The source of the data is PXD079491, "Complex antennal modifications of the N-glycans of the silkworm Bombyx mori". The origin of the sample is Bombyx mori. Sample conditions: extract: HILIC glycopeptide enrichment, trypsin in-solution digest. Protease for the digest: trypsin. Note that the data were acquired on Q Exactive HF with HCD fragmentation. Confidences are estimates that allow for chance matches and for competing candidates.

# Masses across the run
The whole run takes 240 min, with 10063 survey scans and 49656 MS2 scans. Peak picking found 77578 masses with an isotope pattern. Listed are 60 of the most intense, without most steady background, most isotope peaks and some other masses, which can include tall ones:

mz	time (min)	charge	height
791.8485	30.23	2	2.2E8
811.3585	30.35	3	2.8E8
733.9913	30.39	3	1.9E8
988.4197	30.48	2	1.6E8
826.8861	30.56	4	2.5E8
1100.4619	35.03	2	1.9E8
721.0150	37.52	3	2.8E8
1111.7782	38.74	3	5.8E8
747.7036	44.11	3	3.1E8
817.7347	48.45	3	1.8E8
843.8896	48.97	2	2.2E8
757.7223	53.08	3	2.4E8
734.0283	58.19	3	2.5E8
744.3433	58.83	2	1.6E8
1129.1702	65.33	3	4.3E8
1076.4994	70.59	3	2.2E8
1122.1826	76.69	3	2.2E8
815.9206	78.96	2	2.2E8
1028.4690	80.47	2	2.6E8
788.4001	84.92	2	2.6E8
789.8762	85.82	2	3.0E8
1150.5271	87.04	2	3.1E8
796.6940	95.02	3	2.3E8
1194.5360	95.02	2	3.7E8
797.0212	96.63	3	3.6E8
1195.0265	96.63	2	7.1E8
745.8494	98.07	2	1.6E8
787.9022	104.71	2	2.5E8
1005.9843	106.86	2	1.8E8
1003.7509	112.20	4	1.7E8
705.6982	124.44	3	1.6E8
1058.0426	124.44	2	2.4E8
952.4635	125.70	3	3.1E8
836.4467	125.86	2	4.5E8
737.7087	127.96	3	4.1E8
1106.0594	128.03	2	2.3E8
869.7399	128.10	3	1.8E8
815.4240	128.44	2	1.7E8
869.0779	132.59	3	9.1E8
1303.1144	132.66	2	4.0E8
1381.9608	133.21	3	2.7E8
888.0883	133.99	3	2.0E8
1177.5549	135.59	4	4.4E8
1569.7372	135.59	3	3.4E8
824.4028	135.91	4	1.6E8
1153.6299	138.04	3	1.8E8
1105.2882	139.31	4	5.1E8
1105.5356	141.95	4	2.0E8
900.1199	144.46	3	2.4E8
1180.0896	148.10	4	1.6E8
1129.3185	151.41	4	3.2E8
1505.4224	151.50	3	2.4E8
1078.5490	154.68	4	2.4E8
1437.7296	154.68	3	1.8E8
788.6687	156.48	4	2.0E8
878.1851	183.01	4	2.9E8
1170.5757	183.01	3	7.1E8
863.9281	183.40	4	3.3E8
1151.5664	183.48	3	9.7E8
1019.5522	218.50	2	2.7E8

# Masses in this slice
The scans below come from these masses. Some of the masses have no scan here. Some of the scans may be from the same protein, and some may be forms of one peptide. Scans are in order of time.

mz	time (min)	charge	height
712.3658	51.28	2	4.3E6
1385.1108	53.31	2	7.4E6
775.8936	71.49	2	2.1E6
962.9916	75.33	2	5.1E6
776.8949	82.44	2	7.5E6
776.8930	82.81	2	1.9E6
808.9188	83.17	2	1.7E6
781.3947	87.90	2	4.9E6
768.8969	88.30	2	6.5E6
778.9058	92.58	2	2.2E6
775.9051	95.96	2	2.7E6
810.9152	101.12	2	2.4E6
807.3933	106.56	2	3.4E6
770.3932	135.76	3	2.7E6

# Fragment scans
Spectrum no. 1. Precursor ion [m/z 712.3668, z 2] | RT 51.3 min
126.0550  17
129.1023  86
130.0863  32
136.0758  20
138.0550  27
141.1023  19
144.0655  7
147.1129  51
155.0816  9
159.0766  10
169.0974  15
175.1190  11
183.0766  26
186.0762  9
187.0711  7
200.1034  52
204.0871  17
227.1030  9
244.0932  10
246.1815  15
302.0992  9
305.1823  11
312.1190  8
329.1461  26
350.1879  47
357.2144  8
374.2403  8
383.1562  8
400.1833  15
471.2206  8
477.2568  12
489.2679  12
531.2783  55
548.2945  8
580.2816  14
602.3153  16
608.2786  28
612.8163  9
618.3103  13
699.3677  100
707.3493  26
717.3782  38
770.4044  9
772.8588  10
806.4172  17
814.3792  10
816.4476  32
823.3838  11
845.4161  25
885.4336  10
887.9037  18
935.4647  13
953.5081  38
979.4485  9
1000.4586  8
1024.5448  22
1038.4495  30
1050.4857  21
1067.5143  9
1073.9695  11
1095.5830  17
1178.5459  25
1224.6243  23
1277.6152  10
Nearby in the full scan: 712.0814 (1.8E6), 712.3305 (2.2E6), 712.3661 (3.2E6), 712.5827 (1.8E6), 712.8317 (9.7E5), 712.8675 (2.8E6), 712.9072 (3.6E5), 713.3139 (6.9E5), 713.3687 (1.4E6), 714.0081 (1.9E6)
Shortlist:
1. AQEAAHVVEDQVK: confident, 99%
Ions assigned:
y1 147.1129
y2 246.1815
y3 374.2403
y4 489.2679
y5 618.3103
y6 717.3782
y7 816.4476
y8 953.5081
y8^2 477.2568
y9 1024.5448
y10 1095.5830
y10^2 548.2945
y11 1224.6243
y11^2 612.8163
b2 200.1034
b3 329.1461
b4 400.1833
b5 471.2206
b6 608.2786
b7 707.3493
b8 806.4172
b9 935.4647
b10 1050.4857
b11 1178.5459
b12 1277.6152
y1-H2O 129.1023
y1-NH3 130.0863
y3-NH3 357.2144
y6-H2O 699.3677
y6-H2O^2 350.1879
b2-NH3 183.0766
b3-NH3 312.1190
b4-NH3 383.1562
a6 580.2816
internal DQ 244.0932

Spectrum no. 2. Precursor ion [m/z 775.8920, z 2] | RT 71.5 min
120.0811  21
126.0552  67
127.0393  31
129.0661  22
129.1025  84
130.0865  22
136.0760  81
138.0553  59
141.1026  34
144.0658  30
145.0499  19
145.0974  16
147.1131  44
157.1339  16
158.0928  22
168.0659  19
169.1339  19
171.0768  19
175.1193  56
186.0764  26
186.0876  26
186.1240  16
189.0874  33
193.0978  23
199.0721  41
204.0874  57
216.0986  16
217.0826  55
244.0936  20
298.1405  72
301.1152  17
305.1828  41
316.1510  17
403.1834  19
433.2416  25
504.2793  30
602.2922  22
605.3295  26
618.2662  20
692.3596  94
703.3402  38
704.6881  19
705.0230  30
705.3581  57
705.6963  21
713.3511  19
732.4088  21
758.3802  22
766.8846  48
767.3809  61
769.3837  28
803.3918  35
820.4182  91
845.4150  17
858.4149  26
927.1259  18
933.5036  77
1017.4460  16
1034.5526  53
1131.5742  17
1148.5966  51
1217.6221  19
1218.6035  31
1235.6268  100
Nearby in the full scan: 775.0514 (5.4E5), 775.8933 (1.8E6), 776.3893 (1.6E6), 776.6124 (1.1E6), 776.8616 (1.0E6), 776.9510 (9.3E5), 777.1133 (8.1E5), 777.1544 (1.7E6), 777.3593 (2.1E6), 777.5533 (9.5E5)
Shortlist:
1. DTVSNTLQSTAQGTK: confident, 99%
Ions assigned:
y1 147.1131
y3 305.1828
y4 433.2416
y5 504.2793
y6 605.3295
y7 692.3596
y8 820.4182
y9 933.5036
y10 1034.5526
y11 1148.5966
y12 1235.6268
b2 217.0826
b3 316.1510
b4 403.1834
y1-H2O 129.1025
y1-NH3 130.0865
y8-NH3 803.3918
y11-NH3 1131.5742
y12-H2O 1217.6221
y12-NH3 1218.6035
b2-H2O 199.0721
b3-H2O 298.1405
b7-H2O 713.3511
a2 189.0874
p-H2O^2 766.8846
p-NH3^2 767.3809
internal QG-CO 158.0928
internal QG 186.0876
internal NT 216.0986

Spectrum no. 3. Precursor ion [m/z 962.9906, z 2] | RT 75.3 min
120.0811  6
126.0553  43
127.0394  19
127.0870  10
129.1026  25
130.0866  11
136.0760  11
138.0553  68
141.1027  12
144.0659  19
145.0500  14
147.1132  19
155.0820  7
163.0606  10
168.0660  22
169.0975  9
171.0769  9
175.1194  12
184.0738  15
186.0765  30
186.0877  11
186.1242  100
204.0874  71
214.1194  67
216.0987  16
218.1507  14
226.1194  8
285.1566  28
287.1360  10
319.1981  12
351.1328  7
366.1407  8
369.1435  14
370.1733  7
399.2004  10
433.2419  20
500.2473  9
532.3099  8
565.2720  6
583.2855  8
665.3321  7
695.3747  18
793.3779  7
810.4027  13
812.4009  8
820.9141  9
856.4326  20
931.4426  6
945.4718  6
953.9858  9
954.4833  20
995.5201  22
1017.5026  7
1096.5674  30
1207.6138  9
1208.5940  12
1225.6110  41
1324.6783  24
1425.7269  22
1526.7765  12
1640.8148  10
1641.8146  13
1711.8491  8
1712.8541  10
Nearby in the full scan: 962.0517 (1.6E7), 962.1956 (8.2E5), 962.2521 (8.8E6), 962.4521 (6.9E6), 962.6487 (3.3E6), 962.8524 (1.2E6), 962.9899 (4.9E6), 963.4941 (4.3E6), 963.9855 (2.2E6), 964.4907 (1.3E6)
Shortlist:
1. NVANTTVETGKDYVNTAK: confident, 99%
Ions assigned:
y1 147.1132
y2 218.1507
y3 319.1981
y4 433.2419
y5 532.3099
y6 695.3747
y7 810.4027
y9 995.5201
y10 1096.5674
y11 1225.6110
y12 1324.6783
y13 1425.7269
y14 1526.7765
y15 1640.8148
y15^2 820.9141
y16 1711.8491
y16^2 856.4326
b2 214.1194
b3 285.1566
b4 399.2004
b5 500.2473
y1-H2O 129.1026
y1-NH3 130.0866
y7-NH3 793.3779
y11-NH3 1208.5940
y15-NH3^2 812.4009
b6-H2O 583.2855
a2 186.1242
p-H2O^2 953.9858
p-NH3^2 954.4833
internal AN 186.0877
internal NT 216.0987
internal ANT 287.1360
Imm-Y 136.0760
y15 M+1 1641.8146
y16 M+1 1712.8541

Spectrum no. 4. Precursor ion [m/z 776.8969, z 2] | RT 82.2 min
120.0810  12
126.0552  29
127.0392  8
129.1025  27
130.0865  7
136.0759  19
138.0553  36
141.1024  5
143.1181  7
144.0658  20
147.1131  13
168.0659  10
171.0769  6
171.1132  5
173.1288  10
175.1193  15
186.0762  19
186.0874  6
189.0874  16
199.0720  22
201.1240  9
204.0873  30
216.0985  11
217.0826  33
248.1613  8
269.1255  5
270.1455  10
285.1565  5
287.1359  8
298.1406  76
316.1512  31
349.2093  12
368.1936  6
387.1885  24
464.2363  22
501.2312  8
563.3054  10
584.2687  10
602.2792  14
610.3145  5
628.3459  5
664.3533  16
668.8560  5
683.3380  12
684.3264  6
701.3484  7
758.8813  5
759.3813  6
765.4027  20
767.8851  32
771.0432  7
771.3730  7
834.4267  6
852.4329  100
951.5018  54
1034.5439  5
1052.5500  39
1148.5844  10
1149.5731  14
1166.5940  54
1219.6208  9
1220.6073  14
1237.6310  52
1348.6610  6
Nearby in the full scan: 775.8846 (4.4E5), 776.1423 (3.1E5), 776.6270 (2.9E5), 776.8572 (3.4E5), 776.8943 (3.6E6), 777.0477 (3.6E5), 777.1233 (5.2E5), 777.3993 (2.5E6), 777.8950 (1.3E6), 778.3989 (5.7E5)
Shortlist:
1. DTVANTVSTTVDTTK: confident, 99%
Ions assigned:
y1 147.1131
y2 248.1613
y3 349.2093
y4 464.2363
y5 563.3054
y6 664.3533
y7 765.4027
y8 852.4329
y9 951.5018
y10 1052.5500
y11 1166.5940
y12 1237.6310
y13^2 668.8560
b2 217.0826
b3 316.1512
b4 387.1885
b5 501.2312
b6 602.2792
b7 701.3484
y1-H2O 129.1025
y1-NH3 130.0865
y8-H2O 834.4267
y10-H2O 1034.5439
y11-H2O 1148.5844
y11-NH3 1149.5731
y12-H2O 1219.6208
y12-NH3 1220.6073
y12-H2O^2 610.3145
b2-H2O 199.0720
b3-H2O 298.1406
b6-H2O 584.2687
b7-H2O 683.3380
b7-NH3 684.3264
a2 189.0874
p-H2O^2 767.8851
internal VA-CO 143.1181
internal VA 171.1132
internal TV-CO 173.1288
internal AN 186.0874
internal TV 201.1240
internal NT 216.0985
internal ANT-H2O 269.1255
internal VAN 285.1565
internal ANT 287.1359

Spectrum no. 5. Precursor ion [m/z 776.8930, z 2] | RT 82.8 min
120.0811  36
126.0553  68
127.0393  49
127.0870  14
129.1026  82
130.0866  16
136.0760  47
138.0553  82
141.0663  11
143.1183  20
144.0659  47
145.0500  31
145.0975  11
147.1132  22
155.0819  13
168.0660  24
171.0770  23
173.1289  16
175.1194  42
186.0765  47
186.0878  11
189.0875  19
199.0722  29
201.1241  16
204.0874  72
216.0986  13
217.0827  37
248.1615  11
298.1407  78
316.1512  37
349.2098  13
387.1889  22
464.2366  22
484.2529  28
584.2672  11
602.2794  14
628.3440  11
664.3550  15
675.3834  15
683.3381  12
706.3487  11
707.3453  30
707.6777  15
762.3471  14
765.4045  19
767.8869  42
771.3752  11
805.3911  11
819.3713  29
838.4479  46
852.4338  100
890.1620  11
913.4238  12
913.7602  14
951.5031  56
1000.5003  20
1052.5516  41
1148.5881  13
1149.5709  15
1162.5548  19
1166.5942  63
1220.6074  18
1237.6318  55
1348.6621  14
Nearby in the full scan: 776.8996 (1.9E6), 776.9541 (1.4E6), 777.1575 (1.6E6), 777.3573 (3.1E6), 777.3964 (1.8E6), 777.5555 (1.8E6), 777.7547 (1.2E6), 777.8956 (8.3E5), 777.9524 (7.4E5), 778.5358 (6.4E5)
Same precursor as scan 4. Shared peaks include that scan's y4, y6, y7, y8, y9, y10, y11 and y12.
Shortlist:
1. DTVANTVSTTVDTTK: confident, 99%
Ions assigned:
y1 147.1132
y2 248.1615
y3 349.2098
y4 464.2366
y6 664.3550
y7 765.4045
y8 852.4338
y9 951.5031
y10 1052.5516
y11 1166.5942
y12 1237.6318
b2 217.0827
b3 316.1512
b4 387.1889
b6 602.2794
y1-H2O 129.1026
y1-NH3 130.0866
y11-H2O 1148.5881
y11-NH3 1149.5709
y12-NH3 1220.6074
b2-H2O 199.0722
b3-H2O 298.1407
b6-H2O 584.2672
b7-H2O 683.3381
a2 189.0875
p-H2O^2 767.8869
internal TV-CO 173.1289
internal AN 186.0878
internal TV 201.1241
internal NT 216.0986

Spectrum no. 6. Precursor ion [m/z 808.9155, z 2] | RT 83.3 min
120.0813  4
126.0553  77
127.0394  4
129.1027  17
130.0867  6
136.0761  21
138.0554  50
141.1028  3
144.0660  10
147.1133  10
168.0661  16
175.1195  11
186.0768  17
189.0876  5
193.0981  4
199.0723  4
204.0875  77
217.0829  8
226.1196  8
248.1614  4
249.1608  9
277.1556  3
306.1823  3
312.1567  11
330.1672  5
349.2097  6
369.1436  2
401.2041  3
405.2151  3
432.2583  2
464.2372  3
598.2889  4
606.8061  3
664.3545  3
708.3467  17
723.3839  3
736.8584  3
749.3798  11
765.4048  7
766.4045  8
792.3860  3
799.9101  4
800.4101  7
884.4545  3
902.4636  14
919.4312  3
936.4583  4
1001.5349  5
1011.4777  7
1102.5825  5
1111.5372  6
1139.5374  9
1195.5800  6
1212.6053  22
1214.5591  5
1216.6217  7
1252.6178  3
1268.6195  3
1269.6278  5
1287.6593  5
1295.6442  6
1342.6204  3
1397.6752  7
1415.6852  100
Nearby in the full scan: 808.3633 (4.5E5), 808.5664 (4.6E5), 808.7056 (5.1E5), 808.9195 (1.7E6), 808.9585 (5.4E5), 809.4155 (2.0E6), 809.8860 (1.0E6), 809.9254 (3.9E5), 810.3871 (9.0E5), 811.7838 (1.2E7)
Shortlist:
1. DTLANTVHTTVDTTK: confident, 99%
Ions assigned:
y1 147.1133
y2 248.1614
y3 349.2097
y4 464.2372
y6 664.3545
y7 765.4048
y8 902.4636
y9 1001.5349
y10 1102.5825
y11 1216.6217
y12 1287.6593
b2 217.0829
b3 330.1672
b4 401.2041
b12 1268.6195
y1-H2O 129.1027
y1-NH3 130.0867
y8-H2O 884.4545
b2-H2O 199.0723
b3-H2O 312.1567
b6-H2O 598.2889
a2 189.0876
p-H2O^2 799.9101
p-H2O^2 M+1 800.4101

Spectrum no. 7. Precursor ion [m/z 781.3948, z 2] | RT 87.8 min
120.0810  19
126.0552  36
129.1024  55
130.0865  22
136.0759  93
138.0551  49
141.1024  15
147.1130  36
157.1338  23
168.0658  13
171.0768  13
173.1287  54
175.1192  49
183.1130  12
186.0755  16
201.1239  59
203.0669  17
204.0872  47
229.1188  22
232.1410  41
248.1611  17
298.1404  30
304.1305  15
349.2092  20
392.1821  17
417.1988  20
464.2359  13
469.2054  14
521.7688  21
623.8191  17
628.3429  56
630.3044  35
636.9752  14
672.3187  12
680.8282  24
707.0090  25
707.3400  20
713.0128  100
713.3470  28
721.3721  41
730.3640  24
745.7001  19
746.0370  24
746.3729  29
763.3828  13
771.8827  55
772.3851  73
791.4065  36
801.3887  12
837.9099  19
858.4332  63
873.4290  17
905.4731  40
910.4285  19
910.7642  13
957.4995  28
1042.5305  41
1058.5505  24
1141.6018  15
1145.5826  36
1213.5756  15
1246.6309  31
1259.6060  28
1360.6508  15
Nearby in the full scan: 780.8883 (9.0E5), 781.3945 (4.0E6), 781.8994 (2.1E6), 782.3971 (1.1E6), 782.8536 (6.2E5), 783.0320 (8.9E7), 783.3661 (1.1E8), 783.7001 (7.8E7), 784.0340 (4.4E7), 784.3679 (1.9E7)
Shortlist:
1. DSLTSTVHSAVDTTK: confident, 99%
Ions assigned:
y1 147.1130
y2 248.1611
y3 349.2092
y4 464.2359
y7 721.3721
y8 858.4332
y9 957.4995
y10 1058.5505
y11 1145.5826
y12 1246.6309
y12^2 623.8191
b2 203.0669
b4 417.1988
b12 1213.5756
y1-H2O 129.1024
y1-NH3 130.0865
b3-H2O 298.1404
b9-H2O 910.4285
p-H2O^2 772.3851

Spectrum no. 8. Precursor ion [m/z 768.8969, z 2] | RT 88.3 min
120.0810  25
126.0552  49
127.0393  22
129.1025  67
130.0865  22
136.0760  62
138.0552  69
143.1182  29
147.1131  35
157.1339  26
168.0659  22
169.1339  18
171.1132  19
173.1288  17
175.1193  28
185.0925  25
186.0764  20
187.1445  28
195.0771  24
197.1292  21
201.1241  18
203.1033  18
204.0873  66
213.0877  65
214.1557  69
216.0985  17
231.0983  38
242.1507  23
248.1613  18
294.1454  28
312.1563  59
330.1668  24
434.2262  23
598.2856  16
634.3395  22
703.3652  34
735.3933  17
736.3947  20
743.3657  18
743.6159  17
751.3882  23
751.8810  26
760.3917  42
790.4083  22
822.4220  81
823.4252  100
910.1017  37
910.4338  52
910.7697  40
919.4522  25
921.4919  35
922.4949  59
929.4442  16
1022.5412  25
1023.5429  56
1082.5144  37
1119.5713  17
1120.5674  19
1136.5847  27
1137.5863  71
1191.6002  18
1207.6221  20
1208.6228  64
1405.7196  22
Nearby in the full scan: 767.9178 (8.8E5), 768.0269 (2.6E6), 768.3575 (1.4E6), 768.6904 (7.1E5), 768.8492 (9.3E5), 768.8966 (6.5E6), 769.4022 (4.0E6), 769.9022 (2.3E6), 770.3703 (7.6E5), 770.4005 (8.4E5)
Shortlist:
1. ETVANTVSTTVDATK: confident, 99%
Ions assigned:
y1 147.1131
y2 248.1613
y4 434.2262
y6 634.3395
y7 735.3933
y8 822.4220
y9 921.4919
y10 1022.5412
y11 1136.5847
y12 1207.6221
b2 231.0983
b3 330.1668
y1-H2O 129.1025
y1-NH3 130.0865
b2-H2O 213.0877
b3-H2O 312.1563
b6-H2O 598.2856
a2 203.1033

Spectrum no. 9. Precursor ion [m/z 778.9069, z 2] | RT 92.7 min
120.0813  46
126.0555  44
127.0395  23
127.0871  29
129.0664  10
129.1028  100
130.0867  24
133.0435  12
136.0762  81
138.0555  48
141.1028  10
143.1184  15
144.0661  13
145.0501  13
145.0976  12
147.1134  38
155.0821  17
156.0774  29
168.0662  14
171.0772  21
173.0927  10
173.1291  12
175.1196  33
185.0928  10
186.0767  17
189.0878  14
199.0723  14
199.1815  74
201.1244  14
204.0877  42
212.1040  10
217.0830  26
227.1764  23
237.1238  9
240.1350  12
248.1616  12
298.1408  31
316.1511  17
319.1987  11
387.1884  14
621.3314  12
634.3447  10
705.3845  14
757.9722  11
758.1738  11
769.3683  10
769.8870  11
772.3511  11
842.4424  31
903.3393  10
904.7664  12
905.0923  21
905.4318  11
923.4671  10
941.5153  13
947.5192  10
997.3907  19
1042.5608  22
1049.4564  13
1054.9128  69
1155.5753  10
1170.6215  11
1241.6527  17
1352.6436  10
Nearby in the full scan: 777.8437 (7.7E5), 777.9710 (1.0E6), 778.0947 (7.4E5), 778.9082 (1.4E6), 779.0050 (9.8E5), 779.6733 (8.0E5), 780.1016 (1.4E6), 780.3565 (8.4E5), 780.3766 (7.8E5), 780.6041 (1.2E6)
Shortlist:
1. DTVAQTVHATVDATK: confident, 99%
Ions assigned:
y1 147.1134
y2 248.1616
y3 319.1987
y6 634.3447
y7 705.3845
y8 842.4424
y9 941.5153
y10 1042.5608
y11 1170.6215
y12 1241.6527
y12^2 621.3314
b2 217.0830
b3 316.1511
b4 387.1884
b9 923.4671
y1-H2O 129.1028
y1-NH3 130.0867
b2-H2O 199.0723
b3-H2O 298.1408
a2 189.0878
p-H2O^2 769.8870

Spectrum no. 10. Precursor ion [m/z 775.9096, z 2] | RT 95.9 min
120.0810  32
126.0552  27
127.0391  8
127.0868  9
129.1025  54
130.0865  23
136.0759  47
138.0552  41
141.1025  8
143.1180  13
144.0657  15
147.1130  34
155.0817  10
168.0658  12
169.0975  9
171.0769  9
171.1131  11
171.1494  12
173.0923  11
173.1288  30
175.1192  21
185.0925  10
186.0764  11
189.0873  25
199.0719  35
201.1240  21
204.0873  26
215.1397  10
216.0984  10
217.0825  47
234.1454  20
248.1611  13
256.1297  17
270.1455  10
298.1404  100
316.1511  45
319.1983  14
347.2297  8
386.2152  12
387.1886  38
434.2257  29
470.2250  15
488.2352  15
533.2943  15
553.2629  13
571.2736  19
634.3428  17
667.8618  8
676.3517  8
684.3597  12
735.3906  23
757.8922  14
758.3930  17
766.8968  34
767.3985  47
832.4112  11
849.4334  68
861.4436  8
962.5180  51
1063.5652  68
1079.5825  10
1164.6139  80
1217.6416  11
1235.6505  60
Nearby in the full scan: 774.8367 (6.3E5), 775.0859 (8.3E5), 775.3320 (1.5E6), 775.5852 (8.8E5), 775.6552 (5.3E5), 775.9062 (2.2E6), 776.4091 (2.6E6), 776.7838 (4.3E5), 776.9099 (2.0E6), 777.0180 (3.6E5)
Shortlist:
1. DTVATTLNTTVDATK: confident, 99%
Ions assigned:
y1 147.1130
y2 248.1611
y3 319.1983
y4 434.2257
y5 533.2943
y6 634.3428
y7 735.3906
y8 849.4334
y9 962.5180
y10 1063.5652
y11 1164.6139
y12 1235.6505
y13^2 667.8618
b2 217.0825
b3 316.1511
b4 387.1886
b5 488.2352
y1-H2O 129.1025
y1-NH3 130.0865
y8-NH3 832.4112
y12-H2O 1217.6416
b2-H2O 199.0719
b3-H2O 298.1404
b5-H2O 470.2250
b6-H2O 571.2736
b7-H2O 684.3597
a2 189.0873
p-H2O^2 766.8968
internal VA-CO 143.1180
internal AT-H2O 155.0817
internal VA 171.1131
internal AT 173.0923
internal TV-CO 173.1288
internal TV 201.1240
internal TL 215.1397
internal NT 216.0984
p-H2O^2 M+1 767.3985

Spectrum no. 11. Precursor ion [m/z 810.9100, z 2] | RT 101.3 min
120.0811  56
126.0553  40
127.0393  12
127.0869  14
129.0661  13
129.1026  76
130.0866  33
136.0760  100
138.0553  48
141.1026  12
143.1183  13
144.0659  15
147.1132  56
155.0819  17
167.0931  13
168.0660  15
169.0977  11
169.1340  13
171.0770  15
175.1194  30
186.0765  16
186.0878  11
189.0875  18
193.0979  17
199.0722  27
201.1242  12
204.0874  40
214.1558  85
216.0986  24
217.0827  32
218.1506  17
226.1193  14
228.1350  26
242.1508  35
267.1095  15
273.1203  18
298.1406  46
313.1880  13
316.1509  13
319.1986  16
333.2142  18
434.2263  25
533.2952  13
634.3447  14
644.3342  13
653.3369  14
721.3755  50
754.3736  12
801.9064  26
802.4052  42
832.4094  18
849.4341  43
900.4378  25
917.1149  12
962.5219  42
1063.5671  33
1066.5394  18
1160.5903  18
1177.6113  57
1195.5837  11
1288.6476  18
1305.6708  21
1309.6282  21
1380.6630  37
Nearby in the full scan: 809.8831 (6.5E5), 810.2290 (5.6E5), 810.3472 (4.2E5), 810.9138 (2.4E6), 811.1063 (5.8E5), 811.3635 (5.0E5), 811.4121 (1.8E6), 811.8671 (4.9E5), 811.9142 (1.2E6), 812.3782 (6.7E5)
Shortlist:
1. DTVQNTLQSTVDTAK: confident, 99%
Ions assigned:
y1 147.1132
y2 218.1506
y3 319.1986
y4 434.2263
y5 533.2952
y6 634.3447
y7 721.3755
y8 849.4341
y9 962.5219
y10 1063.5671
y11 1177.6113
y12 1305.6708
y12^2 653.3369
b2 217.0827
b3 316.1509
b8 900.4378
y1-H2O 129.1026
y1-NH3 130.0866
y2-NH3 201.1242
y8-NH3 832.4094
y11-NH3 1160.5903
y12-NH3 1288.6476
y12-H2O^2 644.3342
b2-H2O 199.0722
b3-H2O 298.1406
b7-H2O 754.3736
a2 189.0875
p-H2O^2 801.9064
internal LQ-CO 214.1558
internal NT 216.0986
internal VQ 228.1350
internal LQ 242.1508
p-H2O^2 M+1 802.4052

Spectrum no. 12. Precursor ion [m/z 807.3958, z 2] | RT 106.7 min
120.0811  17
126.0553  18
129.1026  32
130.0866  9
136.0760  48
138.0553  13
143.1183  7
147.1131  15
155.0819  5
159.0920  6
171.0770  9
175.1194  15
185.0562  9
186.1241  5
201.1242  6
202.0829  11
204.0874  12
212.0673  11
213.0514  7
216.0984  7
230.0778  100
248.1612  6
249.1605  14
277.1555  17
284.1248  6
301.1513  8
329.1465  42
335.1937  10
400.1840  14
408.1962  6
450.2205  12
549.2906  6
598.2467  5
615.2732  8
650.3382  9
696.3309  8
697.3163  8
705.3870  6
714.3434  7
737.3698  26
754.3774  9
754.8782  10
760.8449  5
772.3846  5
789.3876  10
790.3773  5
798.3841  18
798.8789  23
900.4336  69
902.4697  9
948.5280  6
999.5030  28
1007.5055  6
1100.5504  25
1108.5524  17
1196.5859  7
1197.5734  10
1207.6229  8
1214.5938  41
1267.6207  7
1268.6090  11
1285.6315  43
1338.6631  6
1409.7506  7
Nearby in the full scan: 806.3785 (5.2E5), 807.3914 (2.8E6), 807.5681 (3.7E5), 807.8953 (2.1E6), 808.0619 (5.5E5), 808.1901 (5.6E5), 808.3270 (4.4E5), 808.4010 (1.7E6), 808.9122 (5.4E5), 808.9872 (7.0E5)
Shortlist:
1. DNVANTVYSTVDSTK: confident, 99%
Ions assigned:
y1 147.1131
y2 248.1612
y3 335.1937
y4 450.2205
y5 549.2906
y6 650.3382
y7 737.3698
y8 900.4336
y9 999.5030
y10 1100.5504
y11 1214.5938
y12 1285.6315
b2 230.0778
b3 329.1465
b4 400.1840
b6 615.2732
b7 714.3434
y1-H2O 129.1026
y1-NH3 130.0866
y11-H2O 1196.5859
y11-NH3 1197.5734
y12-H2O 1267.6207
y12-NH3 1268.6090
b2-H2O 212.0673
b2-NH3 213.0514
b6-NH3 598.2467
b7-H2O 696.3309
b7-NH3 697.3163
a2 202.0829
a3 301.1513
p-H2O^2 798.3841
p-NH3^2 798.8789
internal TV 201.1242
internal NT 216.0984
Imm-Y 136.0760

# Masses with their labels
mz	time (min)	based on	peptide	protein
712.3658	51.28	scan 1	AQEAAHVVEDQVK	Perilipin-4-like (A0A8R2DLM7)
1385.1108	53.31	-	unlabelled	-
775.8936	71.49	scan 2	DTVSNTLQSTAQGTK	Perilipin-4-like (A0A8R2DLM7)
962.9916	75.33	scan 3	NVANTTVETGKDYVNTAK	Perilipin-4-like (A0A8R2DLM7)
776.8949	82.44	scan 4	DTVANTVSTTVDTTK	Perilipin-4-like (A0A8R2DLM7)
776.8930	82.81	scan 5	DTVANTVSTTVDTTK	Perilipin-4-like (A0A8R2DLM7)
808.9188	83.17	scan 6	DTLANTVHTTVDTTK	Perilipin-4-like (A0A8R2DLM7)
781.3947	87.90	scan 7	DSLTSTVHSAVDTTK	Perilipin-4-like (A0A8R2DLM7)
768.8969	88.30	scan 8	ETVANTVSTTVDATK	Perilipin-4-like (A0A8R2DLM7)
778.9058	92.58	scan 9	DTVAQTVHATVDATK	Perilipin-4-like (A0A8R2DLM7)
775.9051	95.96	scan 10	DTVATTLNTTVDATK	Perilipin-4-like (A0A8R2DLM7)
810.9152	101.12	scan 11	DTVQNTLQSTVDTAK	Perilipin-4-like (A0A8R2DLM7)
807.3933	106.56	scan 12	DNVANTVYSTVDSTK	Perilipin-4-like (A0A8R2DLM7)
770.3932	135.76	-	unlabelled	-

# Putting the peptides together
- Scans 1, 2, 3, 4, 5, 6, 7, 8, 9, 10, 11 and 12: 11 peptides of Perilipin-4-like (A0A8R2DLM7). These scans cover residues 39-51, 189-203, 251-283, 313-327, 375-389, 408-422, 441-455, 474-488, 507-521 and 540-554 of its 861 residues.